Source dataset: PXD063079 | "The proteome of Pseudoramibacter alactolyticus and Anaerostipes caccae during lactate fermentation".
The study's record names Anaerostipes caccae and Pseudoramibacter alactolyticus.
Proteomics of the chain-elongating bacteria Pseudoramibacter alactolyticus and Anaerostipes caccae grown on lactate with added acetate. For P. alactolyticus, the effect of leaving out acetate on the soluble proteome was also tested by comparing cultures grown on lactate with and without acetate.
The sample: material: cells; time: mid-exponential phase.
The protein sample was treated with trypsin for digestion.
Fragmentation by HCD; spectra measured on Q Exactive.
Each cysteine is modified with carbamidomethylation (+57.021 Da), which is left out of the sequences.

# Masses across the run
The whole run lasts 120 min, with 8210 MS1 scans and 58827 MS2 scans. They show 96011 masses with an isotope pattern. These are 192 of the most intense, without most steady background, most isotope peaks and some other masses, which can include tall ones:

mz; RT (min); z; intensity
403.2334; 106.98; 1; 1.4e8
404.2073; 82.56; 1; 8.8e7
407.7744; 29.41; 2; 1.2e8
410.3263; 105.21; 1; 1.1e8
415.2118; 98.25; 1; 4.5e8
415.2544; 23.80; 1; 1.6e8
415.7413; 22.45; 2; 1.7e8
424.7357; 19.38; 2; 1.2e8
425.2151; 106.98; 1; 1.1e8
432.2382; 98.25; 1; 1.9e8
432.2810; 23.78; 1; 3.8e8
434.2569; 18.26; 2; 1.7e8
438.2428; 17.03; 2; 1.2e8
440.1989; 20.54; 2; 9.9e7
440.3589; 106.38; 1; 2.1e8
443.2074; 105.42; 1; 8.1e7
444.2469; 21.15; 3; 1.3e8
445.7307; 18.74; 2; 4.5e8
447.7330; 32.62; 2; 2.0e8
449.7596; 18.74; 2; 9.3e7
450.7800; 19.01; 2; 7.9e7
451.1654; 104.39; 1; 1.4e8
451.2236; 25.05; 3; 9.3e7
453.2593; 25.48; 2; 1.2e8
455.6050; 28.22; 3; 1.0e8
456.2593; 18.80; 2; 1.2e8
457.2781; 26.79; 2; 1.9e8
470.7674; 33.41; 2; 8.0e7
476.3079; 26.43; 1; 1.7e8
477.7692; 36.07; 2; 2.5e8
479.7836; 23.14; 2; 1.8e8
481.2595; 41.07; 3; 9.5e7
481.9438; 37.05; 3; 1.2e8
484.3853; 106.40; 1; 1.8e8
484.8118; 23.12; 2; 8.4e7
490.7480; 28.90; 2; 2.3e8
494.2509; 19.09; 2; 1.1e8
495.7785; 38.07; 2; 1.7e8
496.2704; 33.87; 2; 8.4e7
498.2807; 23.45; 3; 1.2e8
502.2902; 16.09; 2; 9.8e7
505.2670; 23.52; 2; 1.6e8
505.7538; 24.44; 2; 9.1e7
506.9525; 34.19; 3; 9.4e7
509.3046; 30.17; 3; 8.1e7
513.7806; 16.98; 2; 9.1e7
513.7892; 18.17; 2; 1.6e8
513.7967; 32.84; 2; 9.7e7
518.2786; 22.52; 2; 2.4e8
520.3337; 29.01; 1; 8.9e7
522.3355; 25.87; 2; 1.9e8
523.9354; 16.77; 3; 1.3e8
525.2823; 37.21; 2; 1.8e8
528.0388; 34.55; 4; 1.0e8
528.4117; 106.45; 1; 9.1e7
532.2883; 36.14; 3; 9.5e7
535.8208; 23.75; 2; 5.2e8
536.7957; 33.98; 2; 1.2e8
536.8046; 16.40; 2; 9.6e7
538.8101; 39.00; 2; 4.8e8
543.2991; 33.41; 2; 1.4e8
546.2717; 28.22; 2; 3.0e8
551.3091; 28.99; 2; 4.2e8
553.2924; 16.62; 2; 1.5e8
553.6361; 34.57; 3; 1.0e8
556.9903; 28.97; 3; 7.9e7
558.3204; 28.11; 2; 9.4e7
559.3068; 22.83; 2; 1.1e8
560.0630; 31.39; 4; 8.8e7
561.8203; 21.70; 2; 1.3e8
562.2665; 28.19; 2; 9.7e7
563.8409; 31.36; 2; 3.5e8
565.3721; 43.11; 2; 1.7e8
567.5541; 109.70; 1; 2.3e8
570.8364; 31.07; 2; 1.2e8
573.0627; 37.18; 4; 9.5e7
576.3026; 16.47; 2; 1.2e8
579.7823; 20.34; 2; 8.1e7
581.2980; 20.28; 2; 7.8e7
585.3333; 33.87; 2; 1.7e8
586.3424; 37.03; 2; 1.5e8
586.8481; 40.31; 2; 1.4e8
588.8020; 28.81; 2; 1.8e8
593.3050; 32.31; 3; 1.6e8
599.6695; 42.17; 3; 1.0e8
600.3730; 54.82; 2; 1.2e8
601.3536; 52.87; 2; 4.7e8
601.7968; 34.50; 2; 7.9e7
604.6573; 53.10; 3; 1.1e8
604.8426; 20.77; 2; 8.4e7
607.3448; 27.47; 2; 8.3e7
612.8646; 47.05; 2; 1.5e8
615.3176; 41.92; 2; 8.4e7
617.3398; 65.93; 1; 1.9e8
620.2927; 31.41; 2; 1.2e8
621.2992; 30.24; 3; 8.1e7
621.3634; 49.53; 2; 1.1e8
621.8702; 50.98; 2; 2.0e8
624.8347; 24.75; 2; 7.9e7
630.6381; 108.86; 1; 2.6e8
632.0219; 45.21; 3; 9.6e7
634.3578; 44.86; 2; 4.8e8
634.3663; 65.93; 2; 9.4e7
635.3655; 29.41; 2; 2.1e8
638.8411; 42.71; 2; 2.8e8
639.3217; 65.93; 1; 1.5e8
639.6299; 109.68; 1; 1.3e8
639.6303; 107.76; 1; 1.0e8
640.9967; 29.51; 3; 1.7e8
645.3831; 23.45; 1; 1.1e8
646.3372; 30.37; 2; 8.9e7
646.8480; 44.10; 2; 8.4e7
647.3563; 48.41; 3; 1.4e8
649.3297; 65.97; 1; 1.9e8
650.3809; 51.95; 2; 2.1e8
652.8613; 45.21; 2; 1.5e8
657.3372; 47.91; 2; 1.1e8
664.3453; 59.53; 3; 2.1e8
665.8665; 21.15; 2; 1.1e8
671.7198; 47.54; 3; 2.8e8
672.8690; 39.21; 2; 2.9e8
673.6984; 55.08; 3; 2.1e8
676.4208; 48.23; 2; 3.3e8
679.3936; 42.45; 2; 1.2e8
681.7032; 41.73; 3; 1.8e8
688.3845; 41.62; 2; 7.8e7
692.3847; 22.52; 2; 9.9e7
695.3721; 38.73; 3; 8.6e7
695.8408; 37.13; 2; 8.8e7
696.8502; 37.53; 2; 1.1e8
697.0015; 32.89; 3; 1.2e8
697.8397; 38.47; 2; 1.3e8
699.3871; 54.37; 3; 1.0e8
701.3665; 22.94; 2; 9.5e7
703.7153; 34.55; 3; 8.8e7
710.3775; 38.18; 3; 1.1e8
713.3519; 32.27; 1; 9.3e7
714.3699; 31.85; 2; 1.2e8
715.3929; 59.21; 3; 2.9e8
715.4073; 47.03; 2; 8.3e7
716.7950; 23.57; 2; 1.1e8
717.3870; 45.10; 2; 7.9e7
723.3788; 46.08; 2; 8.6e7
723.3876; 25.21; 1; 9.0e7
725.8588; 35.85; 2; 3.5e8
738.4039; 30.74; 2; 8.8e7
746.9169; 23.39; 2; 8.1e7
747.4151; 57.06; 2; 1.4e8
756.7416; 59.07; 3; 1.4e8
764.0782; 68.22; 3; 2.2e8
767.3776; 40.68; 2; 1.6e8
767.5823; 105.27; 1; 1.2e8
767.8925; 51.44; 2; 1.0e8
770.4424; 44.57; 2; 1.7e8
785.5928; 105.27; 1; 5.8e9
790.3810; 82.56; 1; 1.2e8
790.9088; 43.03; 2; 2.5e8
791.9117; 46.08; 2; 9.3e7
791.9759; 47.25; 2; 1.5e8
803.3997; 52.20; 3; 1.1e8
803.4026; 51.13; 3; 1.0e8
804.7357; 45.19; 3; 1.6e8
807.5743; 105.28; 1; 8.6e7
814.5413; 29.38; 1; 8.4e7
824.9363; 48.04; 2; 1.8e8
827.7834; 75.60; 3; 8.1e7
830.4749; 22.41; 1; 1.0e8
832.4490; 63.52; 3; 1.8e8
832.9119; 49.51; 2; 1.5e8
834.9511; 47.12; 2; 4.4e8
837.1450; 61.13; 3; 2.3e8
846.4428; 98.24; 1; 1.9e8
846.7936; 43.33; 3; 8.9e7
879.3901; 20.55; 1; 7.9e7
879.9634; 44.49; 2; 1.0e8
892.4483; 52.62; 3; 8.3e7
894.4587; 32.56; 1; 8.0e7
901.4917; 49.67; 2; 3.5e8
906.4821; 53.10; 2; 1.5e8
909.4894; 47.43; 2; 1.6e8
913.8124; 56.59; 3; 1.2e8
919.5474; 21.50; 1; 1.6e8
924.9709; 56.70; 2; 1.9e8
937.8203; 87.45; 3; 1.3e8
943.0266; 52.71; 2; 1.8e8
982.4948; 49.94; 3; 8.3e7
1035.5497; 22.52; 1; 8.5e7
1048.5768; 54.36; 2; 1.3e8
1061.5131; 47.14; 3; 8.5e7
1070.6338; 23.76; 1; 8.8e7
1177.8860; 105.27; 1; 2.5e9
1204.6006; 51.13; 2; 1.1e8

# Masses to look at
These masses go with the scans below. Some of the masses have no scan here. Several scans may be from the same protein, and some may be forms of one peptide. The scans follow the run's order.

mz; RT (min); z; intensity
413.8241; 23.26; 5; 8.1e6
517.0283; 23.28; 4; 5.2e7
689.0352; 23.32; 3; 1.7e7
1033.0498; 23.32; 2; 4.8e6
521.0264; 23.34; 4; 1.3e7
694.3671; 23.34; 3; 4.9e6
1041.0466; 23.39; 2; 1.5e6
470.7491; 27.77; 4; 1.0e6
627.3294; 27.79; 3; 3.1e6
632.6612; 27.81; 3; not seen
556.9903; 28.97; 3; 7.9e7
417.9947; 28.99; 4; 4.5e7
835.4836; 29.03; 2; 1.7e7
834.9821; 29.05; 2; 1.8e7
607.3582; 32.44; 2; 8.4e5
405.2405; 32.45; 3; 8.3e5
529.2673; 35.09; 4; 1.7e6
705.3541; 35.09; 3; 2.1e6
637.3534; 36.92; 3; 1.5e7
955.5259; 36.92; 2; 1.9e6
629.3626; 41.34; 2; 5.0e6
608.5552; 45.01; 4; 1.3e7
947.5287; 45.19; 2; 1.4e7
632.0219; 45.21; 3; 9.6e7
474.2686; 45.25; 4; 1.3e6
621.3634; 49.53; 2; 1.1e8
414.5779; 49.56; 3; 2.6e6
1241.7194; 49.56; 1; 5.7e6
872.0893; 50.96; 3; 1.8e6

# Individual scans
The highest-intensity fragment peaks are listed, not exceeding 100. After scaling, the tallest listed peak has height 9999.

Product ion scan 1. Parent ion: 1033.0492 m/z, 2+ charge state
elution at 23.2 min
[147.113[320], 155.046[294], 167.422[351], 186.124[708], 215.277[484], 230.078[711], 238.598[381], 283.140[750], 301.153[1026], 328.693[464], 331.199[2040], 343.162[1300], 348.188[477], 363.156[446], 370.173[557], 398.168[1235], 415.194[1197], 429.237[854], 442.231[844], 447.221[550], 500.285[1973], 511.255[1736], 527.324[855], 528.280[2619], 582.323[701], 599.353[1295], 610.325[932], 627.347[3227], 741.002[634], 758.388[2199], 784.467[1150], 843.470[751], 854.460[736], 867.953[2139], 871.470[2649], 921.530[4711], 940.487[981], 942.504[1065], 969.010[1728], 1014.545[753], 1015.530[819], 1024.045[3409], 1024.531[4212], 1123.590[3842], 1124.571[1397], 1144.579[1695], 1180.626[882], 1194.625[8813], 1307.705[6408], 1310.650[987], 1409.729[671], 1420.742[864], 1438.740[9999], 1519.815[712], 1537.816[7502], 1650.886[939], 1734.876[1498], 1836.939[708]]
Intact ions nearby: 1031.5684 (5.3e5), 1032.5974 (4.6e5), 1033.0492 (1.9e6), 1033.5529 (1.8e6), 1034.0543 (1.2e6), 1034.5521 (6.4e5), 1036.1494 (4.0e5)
Top candidate: GKDNIVMIASDHTRPVPSK, secure
Fragment annotation: 147.113 y1, 331.199 y3, 527.324 y5, 784.467 y7, 921.530 y8, 1123.590 y10, 1194.625 y11, 1307.705 y12, 1438.740 y13, 1537.816 y14, 1650.886 y15, 940.487 y17++, 186.124 b2, 301.153 b3, 415.194 b4, 528.280 b5, 627.347 b6, 758.388 b7, 871.470 b8, 942.504 b9, 1144.579 b11, 1734.876 b16, 867.953 b16++, 1420.742 y13-H2O, 1519.815 y14-H2O, 283.140 b3-H2O, 398.168 b4-NH3, 511.255 b5-NH3, 610.325 b6-NH3, 500.285 a5, 599.353 a6, 1024.045 prec-H2O++, 1024.531 prec-NH3++, 230.078 internal DN, 343.162 internal DNI, 442.231 internal DNIV

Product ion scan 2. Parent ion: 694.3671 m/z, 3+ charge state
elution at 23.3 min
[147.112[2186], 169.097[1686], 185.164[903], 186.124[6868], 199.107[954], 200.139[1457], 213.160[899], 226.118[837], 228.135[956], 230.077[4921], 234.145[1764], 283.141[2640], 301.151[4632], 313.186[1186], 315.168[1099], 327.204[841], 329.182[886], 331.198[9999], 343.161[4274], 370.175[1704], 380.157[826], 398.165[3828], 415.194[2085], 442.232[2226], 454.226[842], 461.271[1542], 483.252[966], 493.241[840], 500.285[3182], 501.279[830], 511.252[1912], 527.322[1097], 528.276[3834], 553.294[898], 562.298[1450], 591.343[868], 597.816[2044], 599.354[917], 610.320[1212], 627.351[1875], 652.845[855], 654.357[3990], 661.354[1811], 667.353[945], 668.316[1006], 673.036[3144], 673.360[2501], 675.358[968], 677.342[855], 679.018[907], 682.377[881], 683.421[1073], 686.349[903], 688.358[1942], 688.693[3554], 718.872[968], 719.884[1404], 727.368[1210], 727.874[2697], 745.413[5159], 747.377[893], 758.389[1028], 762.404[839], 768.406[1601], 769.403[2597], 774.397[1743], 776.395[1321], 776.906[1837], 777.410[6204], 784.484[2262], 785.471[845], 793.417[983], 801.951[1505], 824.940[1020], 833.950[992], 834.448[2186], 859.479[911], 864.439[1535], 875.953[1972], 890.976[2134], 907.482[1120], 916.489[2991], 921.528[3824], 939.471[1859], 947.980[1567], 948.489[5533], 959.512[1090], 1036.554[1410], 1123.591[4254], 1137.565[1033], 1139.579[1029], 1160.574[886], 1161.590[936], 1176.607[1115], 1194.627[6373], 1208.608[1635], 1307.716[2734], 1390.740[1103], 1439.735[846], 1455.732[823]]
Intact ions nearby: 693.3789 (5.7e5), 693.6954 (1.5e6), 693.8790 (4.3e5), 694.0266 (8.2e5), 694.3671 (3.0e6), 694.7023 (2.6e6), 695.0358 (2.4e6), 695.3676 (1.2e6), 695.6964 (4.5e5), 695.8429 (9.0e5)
Against scan 1, this peptide measures about 16.00 Da heavier. The peaks in common include that scan's b6, y1, y3, y5, y8, y10, y11 and y12. Shifted by that mass, divided by the ion's charge: scan 1's b11 to 1160.574, b16++ to 875.953, y17++ to 948.489.
Top candidate: GKDNIVM(+15.99)IASDHTRPVPSK, secure
Fragment annotation: 147.112 y1, 234.145 y2, 331.198 y3, 527.322 y5, 683.421 y6, 921.528 y8, 461.271 y8++, 1036.554 y9, 1123.591 y10, 562.298 y10++, 1194.627 y11, 597.816 y11++, 1307.716 y12, 654.357 y12++, 727.874 y13++, 777.410 y14++, 833.950 y15++, 890.976 y16++, 948.489 y17++, 675.358 y18+++, 186.124 b2, 301.151 b3, 415.194 b4, 528.276 b5, 627.351 b6, 1160.574 b11, 875.953 b16++, 313.186 y3-H2O, 553.294 y10-H2O++, 1176.607 y11-H2O, 1390.740 y13-CH4SO, 718.872 y13-H2O++, 745.413 y14-CH4SO++, 768.406 y14-H2O++, 801.951 y15-CH4SO++, 824.940 y15-H2O++, 916.489 y17-CH4SO++, 939.471 y17-H2O++, 169.097 b2-NH3, 283.141 b3-H2O, 398.165 b4-NH3, 511.252 b5-NH3, 610.320 b6-NH3, 500.285 a5, 599.354 a6, 673.036 prec-CH4SO+++, 688.358 prec-H2O+++, 688.693 prec-NH3+++, 185.164 internal IV-CO, 200.139 internal NI-CO, 213.160 internal IV, 228.135 internal NI, 230.077 internal DN, 327.204 internal NIV, 343.161 internal DNI, 442.232 internal DNIV

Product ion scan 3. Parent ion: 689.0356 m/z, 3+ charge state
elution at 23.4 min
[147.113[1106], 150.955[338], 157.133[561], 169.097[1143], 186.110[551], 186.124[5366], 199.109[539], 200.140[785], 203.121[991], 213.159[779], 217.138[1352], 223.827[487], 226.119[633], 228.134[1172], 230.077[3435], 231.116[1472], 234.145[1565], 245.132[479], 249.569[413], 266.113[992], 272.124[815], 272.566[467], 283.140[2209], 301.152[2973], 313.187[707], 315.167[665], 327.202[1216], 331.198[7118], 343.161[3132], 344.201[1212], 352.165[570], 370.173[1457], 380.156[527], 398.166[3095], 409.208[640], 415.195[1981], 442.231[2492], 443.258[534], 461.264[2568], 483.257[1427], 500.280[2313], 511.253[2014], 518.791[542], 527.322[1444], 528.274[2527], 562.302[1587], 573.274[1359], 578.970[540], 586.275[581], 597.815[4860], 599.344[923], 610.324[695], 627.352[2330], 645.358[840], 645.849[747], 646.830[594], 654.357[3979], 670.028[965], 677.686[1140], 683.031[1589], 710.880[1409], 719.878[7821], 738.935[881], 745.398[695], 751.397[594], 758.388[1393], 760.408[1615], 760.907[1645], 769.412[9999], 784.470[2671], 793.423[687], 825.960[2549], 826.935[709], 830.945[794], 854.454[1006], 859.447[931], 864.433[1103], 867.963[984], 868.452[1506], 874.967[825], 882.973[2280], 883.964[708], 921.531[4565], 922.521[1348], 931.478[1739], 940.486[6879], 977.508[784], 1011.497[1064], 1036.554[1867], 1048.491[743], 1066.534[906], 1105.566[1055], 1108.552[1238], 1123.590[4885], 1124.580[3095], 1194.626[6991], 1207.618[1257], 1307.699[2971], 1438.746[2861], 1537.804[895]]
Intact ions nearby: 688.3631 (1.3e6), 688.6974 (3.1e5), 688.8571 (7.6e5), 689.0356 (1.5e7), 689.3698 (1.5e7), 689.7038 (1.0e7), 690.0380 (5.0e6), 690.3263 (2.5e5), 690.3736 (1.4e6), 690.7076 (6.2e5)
Same neutral mass as scan 1, in a different charge state and at about the same time. The peaks in common include scan 1's y7, y8, y10, y11, y12, y13, y14 and y17++.
Top candidate: GKDNIVMIASDHTRPVPSK, secure
Fragment annotation: 147.113 y1, 234.145 y2, 331.198 y3, 527.322 y5, 784.470 y7, 921.531 y8, 461.264 y8++, 1036.554 y9, 1123.590 y10, 562.302 y10++, 1194.626 y11, 597.815 y11++, 1307.699 y12, 654.357 y12++, 1438.746 y13, 719.878 y13++, 1537.804 y14, 769.412 y14++, 825.960 y15++, 882.973 y16++, 940.486 y17++, 670.028 y18+++, 186.124 b2, 301.152 b3, 415.195 b4, 528.274 b5, 627.352 b6, 758.388 b7, 867.963 b16++, 313.187 y3-H2O, 1105.566 y10-H2O, 645.358 y12-H2O++, 645.849 y12-NH3++, 710.880 y13-H2O++, 760.408 y14-H2O++, 760.907 y14-NH3++, 931.478 y17-H2O++, 169.097 b2-NH3, 283.140 b3-H2O, 398.166 b4-NH3, 511.253 b5-NH3, 610.324 b6-NH3, 854.454 b8-NH3, 859.447 b16-NH3++, 500.280 a5, 683.031 prec-H2O+++, 200.140 internal NI-CO, 203.121 internal VM-CO, 213.159 internal IV, 217.138 internal MI-CO, 228.134 internal NI, 230.077 internal DN, 231.116 internal VM, 245.132 internal MI, 327.202 internal NIV, 343.161 internal DNI, 344.201 internal IVM, 442.231 internal DNIV

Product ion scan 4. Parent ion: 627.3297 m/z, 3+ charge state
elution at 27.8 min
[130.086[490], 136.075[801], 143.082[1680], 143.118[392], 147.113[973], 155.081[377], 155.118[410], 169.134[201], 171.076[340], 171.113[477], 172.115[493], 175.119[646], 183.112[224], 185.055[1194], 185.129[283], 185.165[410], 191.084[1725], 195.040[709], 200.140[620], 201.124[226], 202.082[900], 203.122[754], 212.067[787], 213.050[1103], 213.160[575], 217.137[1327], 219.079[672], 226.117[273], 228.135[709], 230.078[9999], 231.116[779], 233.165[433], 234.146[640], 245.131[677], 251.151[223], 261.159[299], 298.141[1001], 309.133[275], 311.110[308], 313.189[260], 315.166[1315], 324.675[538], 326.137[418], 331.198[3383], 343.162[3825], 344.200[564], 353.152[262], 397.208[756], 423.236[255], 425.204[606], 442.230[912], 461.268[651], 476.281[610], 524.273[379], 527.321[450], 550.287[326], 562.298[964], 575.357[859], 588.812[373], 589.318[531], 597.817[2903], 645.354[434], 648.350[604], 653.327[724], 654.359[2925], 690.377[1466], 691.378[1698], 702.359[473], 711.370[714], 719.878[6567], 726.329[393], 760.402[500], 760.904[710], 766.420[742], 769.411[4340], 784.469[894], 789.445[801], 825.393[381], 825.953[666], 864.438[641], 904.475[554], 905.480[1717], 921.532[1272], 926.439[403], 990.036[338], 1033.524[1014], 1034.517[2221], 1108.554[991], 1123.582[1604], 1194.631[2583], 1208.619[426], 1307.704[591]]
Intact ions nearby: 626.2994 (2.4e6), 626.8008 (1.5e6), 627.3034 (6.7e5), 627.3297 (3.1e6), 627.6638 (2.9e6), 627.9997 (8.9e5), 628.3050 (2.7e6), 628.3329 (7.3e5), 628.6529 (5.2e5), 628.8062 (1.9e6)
Against scan 1, this peptide measures about 185.12 Da lighter. The peaks in common include that scan's y1, y3, y5, y7, y8, y10, y11 and y12. Moved by the same mass: scan 1's b4 to 230.078 (b2 here), b5 to 343.162 (b3 here), b6 to 442.230 (b4 here).
Top candidate: DNIVMIASDHTRPVPSK, secure
Fragment annotation: 147.113 y1, 234.146 y2, 331.198 y3, 527.321 y5, 784.469 y7, 921.532 y8, 461.268 y8++, 1123.582 y10, 562.298 y10++, 1194.631 y11, 597.817 y11++, 1307.704 y12, 654.359 y12++, 719.878 y13++, 769.411 y14++, 825.953 y15++, 230.078 b2, 343.162 b3, 442.230 b4, 130.086 y1-NH3, 313.189 y3-H2O, 588.812 y11-H2O++, 645.354 y12-H2O++, 711.370 y13-NH3++, 760.402 y14-H2O++, 760.904 y14-NH3++, 212.067 b2-H2O, 213.050 b2-NH3, 326.137 b3-NH3, 425.204 b4-NH3, 202.082 a2, 315.166 a3, 185.129 internal IA, 185.165 internal IV-CO, 200.140 internal NI-CO, 203.122 internal VM-CO, 213.160 internal IV, 217.137 internal MI-CO, 228.135 internal NI, 231.116 internal VM, 245.131 internal MI, 344.200 internal IVM, 589.318 y11-H2O++ isotope
Probable second peptide in the scan: SMEDVDVSTLR/2 at m/z 626.30, with 175.119 y1, 219.079 b2, 476.281 y4, 690.377 y6, 789.445 y7, 904.475 y8, 1033.524 y9

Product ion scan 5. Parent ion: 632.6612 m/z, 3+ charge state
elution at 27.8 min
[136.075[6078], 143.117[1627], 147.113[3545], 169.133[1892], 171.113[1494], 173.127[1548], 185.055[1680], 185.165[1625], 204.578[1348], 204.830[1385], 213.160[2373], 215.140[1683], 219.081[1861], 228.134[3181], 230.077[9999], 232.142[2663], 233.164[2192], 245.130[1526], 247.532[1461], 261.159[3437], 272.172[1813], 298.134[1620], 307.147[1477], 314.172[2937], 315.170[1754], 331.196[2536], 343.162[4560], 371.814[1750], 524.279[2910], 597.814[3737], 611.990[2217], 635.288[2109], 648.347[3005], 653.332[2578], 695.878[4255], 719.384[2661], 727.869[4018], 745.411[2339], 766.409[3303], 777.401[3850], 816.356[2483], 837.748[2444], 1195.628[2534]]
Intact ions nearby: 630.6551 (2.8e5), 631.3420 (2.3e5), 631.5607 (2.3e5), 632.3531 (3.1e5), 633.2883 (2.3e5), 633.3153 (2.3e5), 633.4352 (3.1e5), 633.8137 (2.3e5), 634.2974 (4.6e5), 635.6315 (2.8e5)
Relative to scan 4, the neutral mass is about 15.99 Da heavier. Recurring here: that scan's b2, b3, y1, y3 and y11++. Moved by the same mass, divided by the ion's charge: scan 4's y13++ to 727.869, y14++ to 777.401.
Top candidate: DNIVM(+15.99)IASDHTRPVPSK, probable
Fragment annotation: 147.113 y1, 331.196 y3, 597.814 y11++, 727.869 y13++, 777.401 y14++, 230.077 b2, 343.162 b3, 314.172 y3-NH3, 695.878 y13-CH4SO++, 745.411 y14-CH4SO++, 315.170 a3

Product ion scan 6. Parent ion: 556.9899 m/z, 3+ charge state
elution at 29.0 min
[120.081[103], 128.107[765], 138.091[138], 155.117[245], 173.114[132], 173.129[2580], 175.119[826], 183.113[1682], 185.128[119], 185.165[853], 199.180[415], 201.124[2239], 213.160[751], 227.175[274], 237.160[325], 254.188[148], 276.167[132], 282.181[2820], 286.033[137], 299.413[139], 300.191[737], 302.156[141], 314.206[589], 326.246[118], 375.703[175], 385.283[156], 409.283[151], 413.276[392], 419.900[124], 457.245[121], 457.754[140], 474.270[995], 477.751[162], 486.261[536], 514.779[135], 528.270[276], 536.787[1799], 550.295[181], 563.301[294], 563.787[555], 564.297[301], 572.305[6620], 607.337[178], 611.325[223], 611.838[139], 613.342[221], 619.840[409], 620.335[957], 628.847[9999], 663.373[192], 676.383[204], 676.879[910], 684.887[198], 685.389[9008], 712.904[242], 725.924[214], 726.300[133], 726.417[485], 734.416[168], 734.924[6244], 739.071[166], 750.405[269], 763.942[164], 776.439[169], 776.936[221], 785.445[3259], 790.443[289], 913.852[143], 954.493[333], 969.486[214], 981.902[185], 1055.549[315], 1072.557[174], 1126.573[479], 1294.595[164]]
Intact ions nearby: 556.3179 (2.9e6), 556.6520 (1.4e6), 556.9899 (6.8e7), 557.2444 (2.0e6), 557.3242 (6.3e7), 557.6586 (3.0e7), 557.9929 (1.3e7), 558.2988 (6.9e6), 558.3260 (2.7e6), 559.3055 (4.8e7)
Top candidate: VTVLIATGFHRPTTR, secure
Fragment annotation: 175.119 y1, 276.167 y2, 474.270 y4, 457.754 y7++, 486.261 y8++, 1072.557 y9, 536.787 y9++, 572.305 y10++, 628.847 y11++, 685.389 y12++, 734.924 y13++, 785.445 y14++, 201.124 b2, 300.191 b3, 413.276 b4, 457.245 y4-NH3, 613.342 y5-NH3, 750.405 y6-NH3, 375.703 y6-NH3++, 954.493 y8-NH3, 477.751 y8-NH3++, 1055.549 y9-NH3, 528.270 y9-NH3++, 1126.573 y10-NH3, 563.301 y10-H2O++, 563.787 y10-NH3++, 619.840 y11-H2O++, 620.335 y11-NH3++, 676.383 y12-H2O++, 676.879 y12-NH3++, 725.924 y13-H2O++, 726.417 y13-NH3++, 776.439 y14-H2O++, 776.936 y14-NH3++, 183.113 b2-H2O, 282.181 b3-H2O, 173.129 a2, 385.283 a4, 185.128 internal IA, 185.165 internal VL-CO, 199.180 internal LI-CO, 213.160 internal VL, 227.175 internal LI, 314.206 internal TVL, 326.246 internal VLI, 120.081 imm. F

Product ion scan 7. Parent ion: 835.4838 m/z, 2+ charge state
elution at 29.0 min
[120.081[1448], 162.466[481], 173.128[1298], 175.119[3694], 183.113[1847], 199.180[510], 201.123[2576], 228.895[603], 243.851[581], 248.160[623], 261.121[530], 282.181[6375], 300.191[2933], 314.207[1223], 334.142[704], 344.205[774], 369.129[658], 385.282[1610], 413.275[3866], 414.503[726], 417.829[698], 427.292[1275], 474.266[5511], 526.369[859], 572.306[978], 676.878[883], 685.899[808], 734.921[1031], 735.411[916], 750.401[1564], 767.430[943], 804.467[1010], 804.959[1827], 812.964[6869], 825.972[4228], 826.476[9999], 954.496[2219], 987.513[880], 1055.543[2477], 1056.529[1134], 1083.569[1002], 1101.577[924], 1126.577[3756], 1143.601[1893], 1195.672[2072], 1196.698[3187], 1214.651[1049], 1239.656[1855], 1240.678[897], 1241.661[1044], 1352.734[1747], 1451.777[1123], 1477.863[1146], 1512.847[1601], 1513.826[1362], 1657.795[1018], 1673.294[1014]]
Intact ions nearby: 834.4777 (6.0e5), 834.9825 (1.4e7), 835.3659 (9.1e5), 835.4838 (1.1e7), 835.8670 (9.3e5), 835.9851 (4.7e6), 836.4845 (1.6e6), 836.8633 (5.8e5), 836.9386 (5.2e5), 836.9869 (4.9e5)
Top candidate: VTVLIATGFHRPTTR via the M+1 peak, secure
Fragment annotation: 175.119 y1, 474.266 y4, 767.430 y6, 1143.601 y10, 572.306 y10++, 734.921 y13++, 201.123 b2, 300.191 b3, 413.275 b4, 750.401 y6-NH3, 954.496 y8-NH3, 1055.543 y9-NH3, 1126.577 y10-NH3, 1239.656 y11-NH3, 1352.734 y12-NH3, 676.878 y12-NH3++, 183.113 b2-H2O, 282.181 b3-H2O, 173.128 a2, 385.282 a4, 825.972 prec-H2O++, 826.476 prec-NH3++, 314.207 internal TVL, 427.292 internal TVLI, 120.081 imm. F

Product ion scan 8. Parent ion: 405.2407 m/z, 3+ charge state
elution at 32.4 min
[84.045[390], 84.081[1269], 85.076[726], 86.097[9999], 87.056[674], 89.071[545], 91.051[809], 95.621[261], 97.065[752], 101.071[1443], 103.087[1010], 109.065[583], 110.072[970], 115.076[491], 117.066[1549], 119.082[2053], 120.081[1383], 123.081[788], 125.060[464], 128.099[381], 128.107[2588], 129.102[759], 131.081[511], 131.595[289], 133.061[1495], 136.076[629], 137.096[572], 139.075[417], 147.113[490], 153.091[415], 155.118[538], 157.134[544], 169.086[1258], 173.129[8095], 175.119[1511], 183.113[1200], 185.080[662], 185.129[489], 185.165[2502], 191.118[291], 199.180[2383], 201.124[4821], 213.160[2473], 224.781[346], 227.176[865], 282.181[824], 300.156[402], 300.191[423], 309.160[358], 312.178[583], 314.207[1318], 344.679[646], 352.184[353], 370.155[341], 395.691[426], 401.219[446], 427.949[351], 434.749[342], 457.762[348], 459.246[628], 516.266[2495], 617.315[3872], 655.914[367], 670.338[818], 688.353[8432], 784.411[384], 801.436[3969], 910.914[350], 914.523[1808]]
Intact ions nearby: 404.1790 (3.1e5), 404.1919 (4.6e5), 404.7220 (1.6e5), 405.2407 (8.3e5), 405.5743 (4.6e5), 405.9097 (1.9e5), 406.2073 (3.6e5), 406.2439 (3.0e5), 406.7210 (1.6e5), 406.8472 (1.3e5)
Compared with scan 6, this peptide measures about 455.25 Da lighter. Shared peaks include scan 6's b2, b3 and y1. Moved by the same mass, divided by the ion's charge: scan 6's y9 to 617.315 (y5 here), y9++ to 309.160 (y5++ here), y10++ to 344.679 (y6++ here), y11++ to 401.219 (y7++ here), y12++ to 457.762 (y8++ here).
Top candidate: VTVLIATGFHR, secure
Fragment annotation: 175.119 y1, 312.178 y2, 459.246 y3, 516.266 y4, 617.315 y5, 309.160 y5++, 688.353 y6, 344.679 y6++, 801.436 y7, 401.219 y7++, 914.523 y8, 457.762 y8++, 201.124 b2, 300.191 b3, 300.156 y5-H2O++, 670.338 y6-H2O, 784.411 y7-NH3, 183.113 b2-H2O, 282.181 b3-H2O, 173.129 a2, 157.134 internal IA-CO, 185.129 internal IA, 185.165 internal VL-CO, 199.180 internal LI-CO, 213.160 internal VL, 227.176 internal LI, 314.207 internal TVL, 86.097 imm. L/I, 110.072 imm. H, 120.081 imm. F

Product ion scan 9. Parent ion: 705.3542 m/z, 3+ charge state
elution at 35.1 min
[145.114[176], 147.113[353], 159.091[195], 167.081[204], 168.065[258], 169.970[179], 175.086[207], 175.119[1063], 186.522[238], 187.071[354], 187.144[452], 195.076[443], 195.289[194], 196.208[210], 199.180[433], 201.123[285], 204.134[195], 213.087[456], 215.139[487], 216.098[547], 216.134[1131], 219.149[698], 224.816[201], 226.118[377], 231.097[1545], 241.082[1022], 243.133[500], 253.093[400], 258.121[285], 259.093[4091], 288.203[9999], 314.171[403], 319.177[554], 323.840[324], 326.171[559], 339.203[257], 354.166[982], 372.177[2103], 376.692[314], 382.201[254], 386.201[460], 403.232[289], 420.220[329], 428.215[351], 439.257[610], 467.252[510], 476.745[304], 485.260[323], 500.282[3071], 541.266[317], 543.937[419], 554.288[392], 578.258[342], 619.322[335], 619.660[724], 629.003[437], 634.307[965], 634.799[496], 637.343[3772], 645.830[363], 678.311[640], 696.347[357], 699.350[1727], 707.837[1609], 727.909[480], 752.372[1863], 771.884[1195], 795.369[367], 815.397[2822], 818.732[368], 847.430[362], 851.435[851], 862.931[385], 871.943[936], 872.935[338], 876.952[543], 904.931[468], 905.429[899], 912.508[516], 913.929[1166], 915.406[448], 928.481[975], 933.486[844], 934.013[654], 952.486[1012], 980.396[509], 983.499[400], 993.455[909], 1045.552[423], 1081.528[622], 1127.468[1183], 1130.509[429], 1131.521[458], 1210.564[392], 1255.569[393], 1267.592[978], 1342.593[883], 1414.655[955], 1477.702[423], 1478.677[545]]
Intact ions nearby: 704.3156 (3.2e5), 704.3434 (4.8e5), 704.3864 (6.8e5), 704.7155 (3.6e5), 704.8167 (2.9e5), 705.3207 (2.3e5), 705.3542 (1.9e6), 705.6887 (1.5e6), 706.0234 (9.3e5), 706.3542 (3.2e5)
Top candidate: EELISKFGEETVDHPDIR, secure
Fragment annotation: 175.119 y1, 288.203 y2, 403.232 y3, 500.282 y4, 637.343 y5, 319.177 y5++, 752.372 y6, 376.692 y6++, 851.435 y7, 952.486 y8, 476.745 y8++, 1081.528 y9, 541.266 y9++, 1210.564 y10, 1267.592 y11, 634.307 y11++, 1414.655 y12, 707.837 y12++, 771.884 y13++, 815.397 y14++, 871.943 y15++, 928.481 y16++, 259.093 b2, 372.177 b3, 485.260 b4, 1477.702 b13, 913.929 b16++, 386.201 y3-NH3, 619.322 y5-H2O, 862.931 y15-H2O++, 241.082 b2-H2O, 354.166 b3-H2O, 467.252 b4-H2O, 554.288 b5-H2O, 904.931 b16-H2O++, 905.429 b16-NH3++, 231.097 a2, 699.350 prec-H2O+++, 187.071 internal GE, 201.123 internal IS, 213.087 internal PD, 215.139 internal EL-CO, 216.134 internal SK, 243.133 internal EL, 253.093 internal DH, 326.171 internal PDI

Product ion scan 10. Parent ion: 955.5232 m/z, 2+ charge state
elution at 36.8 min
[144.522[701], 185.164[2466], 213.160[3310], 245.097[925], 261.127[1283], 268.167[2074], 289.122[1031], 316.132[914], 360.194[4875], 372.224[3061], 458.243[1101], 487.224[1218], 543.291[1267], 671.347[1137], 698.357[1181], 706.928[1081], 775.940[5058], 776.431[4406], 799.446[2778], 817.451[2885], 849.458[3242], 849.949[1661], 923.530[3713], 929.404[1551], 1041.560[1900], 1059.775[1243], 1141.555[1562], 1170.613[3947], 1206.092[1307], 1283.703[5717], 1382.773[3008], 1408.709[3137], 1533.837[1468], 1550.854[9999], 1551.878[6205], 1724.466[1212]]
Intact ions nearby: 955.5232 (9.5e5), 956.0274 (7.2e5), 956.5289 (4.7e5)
Top candidate: VIM(+15.99)PAVLEEIKQGNPGAK, secure
Fragment annotation: 372.224 y4, 543.291 y6, 671.347 y7, 799.446 y8, 1041.560 y10, 1170.613 y11, 1283.703 y12, 1382.773 y13, 1550.854 y15, 775.940 y15++, 849.458 y16++, 213.160 b2, 360.194 b3, 1533.837 y15-NH3, 817.451 y16-CH4SO++, 185.164 a2, 923.530 prec-CH4SO++, 245.097 internal M(+15.99)P, 261.127 internal IM(+15.99), 268.167 internal PAV, 316.132 internal M(+15.99)PA

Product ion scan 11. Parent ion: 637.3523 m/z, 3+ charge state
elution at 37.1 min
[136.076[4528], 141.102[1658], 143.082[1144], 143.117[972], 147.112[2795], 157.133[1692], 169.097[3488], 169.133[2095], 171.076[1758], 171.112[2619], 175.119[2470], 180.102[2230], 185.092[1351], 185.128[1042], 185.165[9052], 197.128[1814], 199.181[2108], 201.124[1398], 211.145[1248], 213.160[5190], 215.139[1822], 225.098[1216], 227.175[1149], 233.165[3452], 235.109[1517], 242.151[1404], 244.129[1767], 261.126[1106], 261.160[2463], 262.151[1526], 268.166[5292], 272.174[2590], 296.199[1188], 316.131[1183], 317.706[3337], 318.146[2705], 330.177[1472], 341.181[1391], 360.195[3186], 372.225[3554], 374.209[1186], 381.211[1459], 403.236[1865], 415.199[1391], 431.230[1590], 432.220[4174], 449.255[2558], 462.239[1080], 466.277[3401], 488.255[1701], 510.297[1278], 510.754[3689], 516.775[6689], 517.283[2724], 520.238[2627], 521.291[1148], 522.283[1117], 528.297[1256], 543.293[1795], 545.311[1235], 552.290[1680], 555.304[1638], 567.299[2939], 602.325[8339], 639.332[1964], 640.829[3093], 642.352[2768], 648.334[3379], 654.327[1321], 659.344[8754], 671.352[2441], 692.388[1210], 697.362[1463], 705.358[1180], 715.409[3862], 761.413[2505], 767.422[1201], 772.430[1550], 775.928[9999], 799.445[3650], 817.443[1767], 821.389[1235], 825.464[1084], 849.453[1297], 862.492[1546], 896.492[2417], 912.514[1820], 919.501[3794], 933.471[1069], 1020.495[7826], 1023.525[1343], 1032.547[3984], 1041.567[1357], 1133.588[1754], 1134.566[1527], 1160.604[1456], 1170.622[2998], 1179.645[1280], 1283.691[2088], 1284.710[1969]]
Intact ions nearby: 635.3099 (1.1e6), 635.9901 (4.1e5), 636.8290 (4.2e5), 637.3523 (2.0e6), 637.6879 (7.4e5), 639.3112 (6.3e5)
The same neutral mass as scan 10, in a different charge state and at about the same time. The peaks in common include scan 10's y6, y7, y8, y10, y11, y12, y15++ and y16++.
Top candidate: VIM(+15.99)PAVLEEIKQGNPGAK, secure
Fragment annotation: 147.112 y1, 372.225 y4, 543.293 y6, 671.352 y7, 799.445 y8, 912.514 y9, 1041.567 y10, 521.291 y10++, 1170.622 y11, 1283.691 y12, 642.352 y12++, 775.928 y15++, 849.453 y16++, 213.160 b2, 360.195 b3, 201.124 y2-NH3, 654.327 y7-NH3, 767.422 y15-NH3++, 296.199 b3-CH4SO, 761.413 b14-NH3++, 185.165 a2, 268.166 internal PAV, 316.131 internal M(+15.99)PA, 415.199 internal M(+15.99)PAV, 510.297 internal PAVLE, 639.332 internal PAVLEE

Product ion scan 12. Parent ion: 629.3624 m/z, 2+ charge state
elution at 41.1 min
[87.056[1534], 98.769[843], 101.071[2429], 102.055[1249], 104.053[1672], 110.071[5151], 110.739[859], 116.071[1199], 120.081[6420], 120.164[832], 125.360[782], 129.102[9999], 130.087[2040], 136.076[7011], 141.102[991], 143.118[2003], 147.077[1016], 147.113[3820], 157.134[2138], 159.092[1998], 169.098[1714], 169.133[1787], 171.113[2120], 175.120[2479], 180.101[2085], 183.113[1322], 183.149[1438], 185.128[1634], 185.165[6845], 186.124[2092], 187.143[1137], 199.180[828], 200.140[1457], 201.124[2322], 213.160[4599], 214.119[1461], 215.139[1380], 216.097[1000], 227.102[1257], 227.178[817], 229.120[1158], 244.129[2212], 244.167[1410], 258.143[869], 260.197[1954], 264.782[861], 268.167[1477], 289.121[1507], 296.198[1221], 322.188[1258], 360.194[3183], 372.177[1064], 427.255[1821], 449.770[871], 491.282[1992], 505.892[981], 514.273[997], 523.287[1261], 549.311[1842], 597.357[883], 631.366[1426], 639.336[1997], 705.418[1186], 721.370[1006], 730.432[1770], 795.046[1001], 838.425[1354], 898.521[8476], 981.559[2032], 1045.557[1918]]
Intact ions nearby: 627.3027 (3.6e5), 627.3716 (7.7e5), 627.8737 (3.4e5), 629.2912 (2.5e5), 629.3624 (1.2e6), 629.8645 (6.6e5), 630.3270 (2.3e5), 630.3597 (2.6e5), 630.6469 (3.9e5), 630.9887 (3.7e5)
Relative to scan 10, the neutral mass is about 652.32 Da lighter. Recurring here: that scan's b2 and b3. Moved by the same mass, divided by the ion's charge: scan 10's y12 to 631.366 (y5 here), y15 to 898.521 (y8 here), y15++ to 449.770 (y8++ here), y16++ to 523.287 (y9++ here).
Top candidate: VIM(+15.99)PAVLEEIK, secure
Fragment annotation: 147.113 y1, 260.197 y2, 631.366 y5, 730.432 y6, 898.521 y8, 449.770 y8++, 1045.557 y9, 523.287 y9++, 213.160 b2, 360.194 b3, 129.102 y1-H2O, 130.087 y1-NH3, 981.559 y9-CH4SO, 491.282 y9-CH4SO++, 514.273 y9-H2O++, 296.198 b3-CH4SO, 185.165 a2, 597.357 prec-CH4SO++, 268.167 internal PAV, 372.177 internal LEE, 639.336 internal PAVLEE, 102.055 imm. E, 104.053 imm. M

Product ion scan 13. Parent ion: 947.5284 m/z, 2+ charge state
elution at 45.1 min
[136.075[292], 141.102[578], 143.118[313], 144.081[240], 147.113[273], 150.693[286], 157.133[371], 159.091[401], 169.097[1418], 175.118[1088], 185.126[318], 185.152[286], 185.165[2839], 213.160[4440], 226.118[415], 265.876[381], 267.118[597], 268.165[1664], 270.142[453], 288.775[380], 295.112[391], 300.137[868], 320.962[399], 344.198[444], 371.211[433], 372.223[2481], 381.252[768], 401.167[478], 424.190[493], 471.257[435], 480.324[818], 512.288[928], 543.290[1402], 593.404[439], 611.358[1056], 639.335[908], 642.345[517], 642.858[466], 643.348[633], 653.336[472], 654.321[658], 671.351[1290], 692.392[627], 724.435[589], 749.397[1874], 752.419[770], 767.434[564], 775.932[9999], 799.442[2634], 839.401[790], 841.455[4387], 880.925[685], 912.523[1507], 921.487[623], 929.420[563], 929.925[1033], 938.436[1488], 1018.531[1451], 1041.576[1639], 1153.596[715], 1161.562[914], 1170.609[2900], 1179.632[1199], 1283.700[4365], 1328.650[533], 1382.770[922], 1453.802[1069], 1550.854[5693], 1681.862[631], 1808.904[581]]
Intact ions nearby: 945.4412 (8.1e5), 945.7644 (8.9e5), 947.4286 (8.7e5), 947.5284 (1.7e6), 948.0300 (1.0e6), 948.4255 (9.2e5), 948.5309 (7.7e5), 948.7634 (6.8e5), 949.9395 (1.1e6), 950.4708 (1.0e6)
Against scan 10, this peptide measures about 15.99 Da lighter. Shared peaks include that scan's y7, y8, y10, y11, y12, y13, y15 and y15++. Shifted by that mass, divided by the ion's charge: that scan's b3 to 344.198, y16++ to 841.455.
Top candidate: VIMPAVLEEIKQGNPGAK, secure
Fragment annotation: 147.113 y1, 372.223 y4, 543.290 y6, 671.351 y7, 799.442 y8, 912.523 y9, 1041.576 y10, 1170.609 y11, 1283.700 y12, 642.345 y12++, 1382.770 y13, 1453.802 y14, 1550.854 y15, 775.932 y15++, 1681.862 y16, 841.455 y16++, 213.160 b2, 344.198 b3, 512.288 b5, 611.358 b6, 724.435 b7, 654.321 y7-NH3, 1153.596 y11-NH3, 185.165 a2, 141.102 internal PA-CO, 169.097 internal PA, 226.118 internal PGA, 268.165 internal PAV, 300.137 internal MPA, 381.252 internal PAVL, 639.335 internal PAVLEE

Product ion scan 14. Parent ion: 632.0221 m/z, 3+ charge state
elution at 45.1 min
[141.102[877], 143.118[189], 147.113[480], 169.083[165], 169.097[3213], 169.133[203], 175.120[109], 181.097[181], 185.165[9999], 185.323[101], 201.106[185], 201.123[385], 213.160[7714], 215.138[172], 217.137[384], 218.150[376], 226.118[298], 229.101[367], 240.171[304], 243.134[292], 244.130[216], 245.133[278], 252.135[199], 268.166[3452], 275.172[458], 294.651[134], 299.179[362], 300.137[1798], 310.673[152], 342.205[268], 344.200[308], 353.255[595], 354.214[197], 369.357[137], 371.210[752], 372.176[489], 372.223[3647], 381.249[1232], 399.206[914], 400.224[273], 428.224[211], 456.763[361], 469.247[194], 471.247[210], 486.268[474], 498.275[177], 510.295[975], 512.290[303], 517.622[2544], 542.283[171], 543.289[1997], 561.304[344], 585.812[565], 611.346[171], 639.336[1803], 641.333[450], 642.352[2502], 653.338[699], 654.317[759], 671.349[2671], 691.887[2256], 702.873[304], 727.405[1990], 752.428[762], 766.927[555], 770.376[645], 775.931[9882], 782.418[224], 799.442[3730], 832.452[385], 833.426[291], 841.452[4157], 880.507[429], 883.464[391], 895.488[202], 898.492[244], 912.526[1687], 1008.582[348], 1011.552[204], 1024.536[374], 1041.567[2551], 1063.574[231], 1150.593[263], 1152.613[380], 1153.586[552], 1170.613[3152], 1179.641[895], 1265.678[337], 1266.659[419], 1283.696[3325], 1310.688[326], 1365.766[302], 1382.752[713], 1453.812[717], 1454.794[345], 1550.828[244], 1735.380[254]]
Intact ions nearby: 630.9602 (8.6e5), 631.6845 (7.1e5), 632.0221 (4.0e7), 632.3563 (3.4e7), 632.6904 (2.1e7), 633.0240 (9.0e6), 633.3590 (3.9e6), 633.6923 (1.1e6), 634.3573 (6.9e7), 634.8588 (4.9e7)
Same neutral mass as scan 13, in a different charge state and at about the same time. Shared peaks include that scan's y10, y11, y12, y12++, y13, y14, y15++ and y16++.
Top candidate: VIMPAVLEEIKQGNPGAK, secure
Fragment annotation: 147.113 y1, 218.150 y2, 275.172 y3, 372.223 y4, 486.268 y5, 543.289 y6, 671.349 y7, 799.442 y8, 400.224 y8++, 912.526 y9, 456.763 y9++, 1041.567 y10, 1170.613 y11, 585.812 y11++, 1283.696 y12, 642.352 y12++, 1382.752 y13, 691.887 y13++, 1453.812 y14, 727.405 y14++, 775.931 y15++, 517.622 y15+++, 841.452 y16++, 561.304 y16+++, 213.160 b2, 344.200 b3, 512.290 b5, 201.123 y2-NH3, 354.214 y4-H2O, 654.317 y7-NH3, 782.418 y8-NH3, 1024.536 y10-NH3, 1152.613 y11-H2O, 1153.586 y11-NH3, 1265.678 y12-H2O, 1266.659 y12-NH3, 766.927 y15-H2O++, 832.452 y16-H2O++, 185.165 a2, 141.102 internal PA-CO, 169.097 internal PA, 201.106 internal MP-CO, 215.138 internal LE-CO, 217.137 internal IM-CO, 226.118 internal PGA, 229.101 internal MP, 243.134 internal LE, 245.133 internal IM, 268.166 internal PAV, 300.137 internal MPA, 342.205 internal VLE, 372.176 internal LEE, 381.249 internal PAVL, 399.206 internal MPAV, 428.224 internal KQGN, 471.247 internal VLEE, 510.295 internal PAVLE, 639.336 internal PAVLEE

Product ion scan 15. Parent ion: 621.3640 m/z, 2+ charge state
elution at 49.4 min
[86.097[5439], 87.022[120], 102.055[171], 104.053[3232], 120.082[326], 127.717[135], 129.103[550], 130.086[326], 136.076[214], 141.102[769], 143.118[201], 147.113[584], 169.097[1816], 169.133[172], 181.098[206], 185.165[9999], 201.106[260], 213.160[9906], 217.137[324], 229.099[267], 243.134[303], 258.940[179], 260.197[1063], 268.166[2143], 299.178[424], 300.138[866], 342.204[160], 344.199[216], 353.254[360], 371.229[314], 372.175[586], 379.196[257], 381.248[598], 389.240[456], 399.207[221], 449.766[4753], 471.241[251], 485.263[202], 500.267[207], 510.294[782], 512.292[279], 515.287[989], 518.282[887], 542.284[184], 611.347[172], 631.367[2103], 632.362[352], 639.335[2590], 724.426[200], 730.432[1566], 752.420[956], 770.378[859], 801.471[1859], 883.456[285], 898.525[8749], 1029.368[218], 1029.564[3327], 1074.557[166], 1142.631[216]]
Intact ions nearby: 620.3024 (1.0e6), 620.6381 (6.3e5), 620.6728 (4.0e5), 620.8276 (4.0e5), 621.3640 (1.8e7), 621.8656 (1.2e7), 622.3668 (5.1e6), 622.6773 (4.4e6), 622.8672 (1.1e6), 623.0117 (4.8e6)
Against scan 12, the neutral mass is about 16.00 Da lighter. Recurring here: that scan's b2, y1, y2, y5, y6, y8 and y8++. Moved by the same mass, divided by the ion's charge: scan 12's b3 to 344.199, y9 to 1029.564, y9++ to 515.287.
Top candidate: VIMPAVLEEIK, secure
Fragment annotation: 147.113 y1, 260.197 y2, 389.240 y3, 518.282 y4, 631.367 y5, 730.432 y6, 801.471 y7, 898.525 y8, 449.766 y8++, 1029.564 y9, 515.287 y9++, 213.160 b2, 344.199 b3, 512.292 b5, 129.103 y1-H2O, 130.086 y1-NH3, 371.229 y3-H2O, 500.267 y4-H2O, 185.165 a2, 141.102 internal PA-CO, 169.097 internal PA, 201.106 internal MP-CO, 229.099 internal MP, 243.134 internal LE, 268.166 internal PAV, 300.138 internal MPA, 342.204 internal VLE, 372.175 internal LEE, 381.248 internal PAVL, 399.207 internal MPAV, 471.241 internal VLEE, 485.263 internal LEEI, 510.294 internal PAVLE, 639.335 internal PAVLEE, 86.097 imm. L/I, 102.055 imm. E, 104.053 imm. M

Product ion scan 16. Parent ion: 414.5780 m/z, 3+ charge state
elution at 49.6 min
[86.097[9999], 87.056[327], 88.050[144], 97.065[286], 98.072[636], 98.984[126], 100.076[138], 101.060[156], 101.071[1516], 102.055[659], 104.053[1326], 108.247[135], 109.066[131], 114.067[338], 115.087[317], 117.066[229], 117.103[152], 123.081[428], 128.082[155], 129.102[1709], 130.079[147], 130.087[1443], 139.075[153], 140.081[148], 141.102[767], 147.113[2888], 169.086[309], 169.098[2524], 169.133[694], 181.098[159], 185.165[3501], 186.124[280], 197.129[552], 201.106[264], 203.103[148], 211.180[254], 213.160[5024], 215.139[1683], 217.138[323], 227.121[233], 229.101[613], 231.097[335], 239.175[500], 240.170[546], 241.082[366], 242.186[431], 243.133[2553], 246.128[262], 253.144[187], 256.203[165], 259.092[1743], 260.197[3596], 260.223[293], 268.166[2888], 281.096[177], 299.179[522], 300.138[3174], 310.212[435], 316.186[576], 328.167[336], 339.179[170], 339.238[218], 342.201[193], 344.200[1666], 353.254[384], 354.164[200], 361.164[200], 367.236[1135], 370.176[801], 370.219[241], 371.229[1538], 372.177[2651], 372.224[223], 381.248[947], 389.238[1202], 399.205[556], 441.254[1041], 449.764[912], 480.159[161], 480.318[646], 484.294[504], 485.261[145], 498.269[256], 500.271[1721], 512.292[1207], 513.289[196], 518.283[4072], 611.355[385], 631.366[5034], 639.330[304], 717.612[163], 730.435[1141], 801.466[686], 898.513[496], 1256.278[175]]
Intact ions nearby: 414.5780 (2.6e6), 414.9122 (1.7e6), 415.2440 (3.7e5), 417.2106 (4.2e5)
Same neutral mass as scan 15, in a different charge state and at about the same time. Recurring here: scan 15's y1, y2, y3, y4, y5, y6, y7 and y8++.
Top candidate: VIMPAVLEEIK, secure
Fragment annotation: 147.113 y1, 260.197 y2, 389.238 y3, 518.283 y4, 631.366 y5, 316.186 y5++, 730.435 y6, 801.466 y7, 449.764 y8++, 213.160 b2, 344.200 b3, 441.254 b4, 512.292 b5, 611.355 b6, 129.102 y1-H2O, 130.087 y1-NH3, 242.186 y2-H2O, 371.229 y3-H2O, 500.271 y4-H2O, 185.165 a2, 484.294 a5, 141.102 internal PA-CO, 169.098 internal PA, 201.106 internal MP-CO, 215.139 internal LE-CO, 229.101 internal MP, 231.097 internal EE-CO, 241.082 internal EE-H2O, 243.133 internal LE, 259.092 internal EE, 268.166 internal PAV, 300.138 internal MPA, 342.201 internal VLE, 354.164 internal LEE-H2O, 372.177 internal LEE, 381.248 internal PAVL, 399.205 internal MPAV, 485.261 internal LEEI, 639.330 internal PAVLEE, 86.097 imm. L/I, 102.055 imm. E, 104.053 imm. M

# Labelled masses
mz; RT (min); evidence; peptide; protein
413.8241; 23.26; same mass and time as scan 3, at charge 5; GKDNIVMIASDHTRPVPSK; Uncharacterized protein (B0MCQ2)
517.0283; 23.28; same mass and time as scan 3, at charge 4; GKDNIVMIASDHTRPVPSK; Uncharacterized protein (B0MCQ2)
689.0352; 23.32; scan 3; GKDNIVMIASDHTRPVPSK; Uncharacterized protein (B0MCQ2)
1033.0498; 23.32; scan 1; GKDNIVMIASDHTRPVPSK; Uncharacterized protein (B0MCQ2)
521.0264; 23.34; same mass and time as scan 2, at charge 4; GKDNIVM(+15.99)IASDHTRPVPSK; Uncharacterized protein (B0MCQ2)
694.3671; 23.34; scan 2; GKDNIVM(+15.99)IASDHTRPVPSK; Uncharacterized protein (B0MCQ2)
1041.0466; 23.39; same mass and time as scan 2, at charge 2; GKDNIVM(+15.99)IASDHTRPVPSK; Uncharacterized protein (B0MCQ2)
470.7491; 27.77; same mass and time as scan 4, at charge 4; DNIVMIASDHTRPVPSK; Uncharacterized protein (B0MCQ2)
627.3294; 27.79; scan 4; DNIVMIASDHTRPVPSK; Uncharacterized protein (B0MCQ2)
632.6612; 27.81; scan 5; DNIVM(+15.99)IASDHTRPVPSK; Uncharacterized protein (B0MCQ2)
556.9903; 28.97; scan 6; VTVLIATGFHRPTTR; Uncharacterized protein (B0MCQ2)
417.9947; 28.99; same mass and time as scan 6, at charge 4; VTVLIATGFHRPTTR; Uncharacterized protein (B0MCQ2)
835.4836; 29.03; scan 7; VTVLIATGFHRPTTR via the M+1 peak; Uncharacterized protein (B0MCQ2)
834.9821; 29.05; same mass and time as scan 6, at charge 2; VTVLIATGFHRPTTR; Uncharacterized protein (B0MCQ2)
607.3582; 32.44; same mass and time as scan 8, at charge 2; VTVLIATGFHR; Uncharacterized protein (B0MCQ2)
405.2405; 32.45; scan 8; VTVLIATGFHR; Uncharacterized protein (B0MCQ2)
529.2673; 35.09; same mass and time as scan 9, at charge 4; EELISKFGEETVDHPDIR; Uncharacterized protein (B0MCQ2)
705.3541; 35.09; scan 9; EELISKFGEETVDHPDIR; Uncharacterized protein (B0MCQ2)
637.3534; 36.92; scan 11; VIM(+15.99)PAVLEEIKQGNPGAK; Uncharacterized protein (B0MCQ2)
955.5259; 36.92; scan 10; VIM(+15.99)PAVLEEIKQGNPGAK; Uncharacterized protein (B0MCQ2)
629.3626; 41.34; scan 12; VIM(+15.99)PAVLEEIK; Uncharacterized protein (B0MCQ2)
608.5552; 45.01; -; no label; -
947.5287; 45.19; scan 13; VIMPAVLEEIKQGNPGAK; Uncharacterized protein (B0MCQ2)
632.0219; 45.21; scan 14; VIMPAVLEEIKQGNPGAK; Uncharacterized protein (B0MCQ2)
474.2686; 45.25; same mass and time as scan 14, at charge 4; VIMPAVLEEIKQGNPGAK; Uncharacterized protein (B0MCQ2)
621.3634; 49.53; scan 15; VIMPAVLEEIK; Uncharacterized protein (B0MCQ2)
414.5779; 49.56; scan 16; VIMPAVLEEIK; Uncharacterized protein (B0MCQ2)
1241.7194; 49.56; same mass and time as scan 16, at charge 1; VIMPAVLEEIK; Uncharacterized protein (B0MCQ2)
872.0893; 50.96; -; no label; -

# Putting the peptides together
- Scans 1, 2, 3, 4, 5, 6, 7, 8, 9, 10, 11, 12, 13, 14, 15 and 16: 7 peptides of Uncharacterized protein (ANACAC_01344, B0MCQ2, Anaerostipes caccae). These scans cover residues 62-131 of its 429 residues.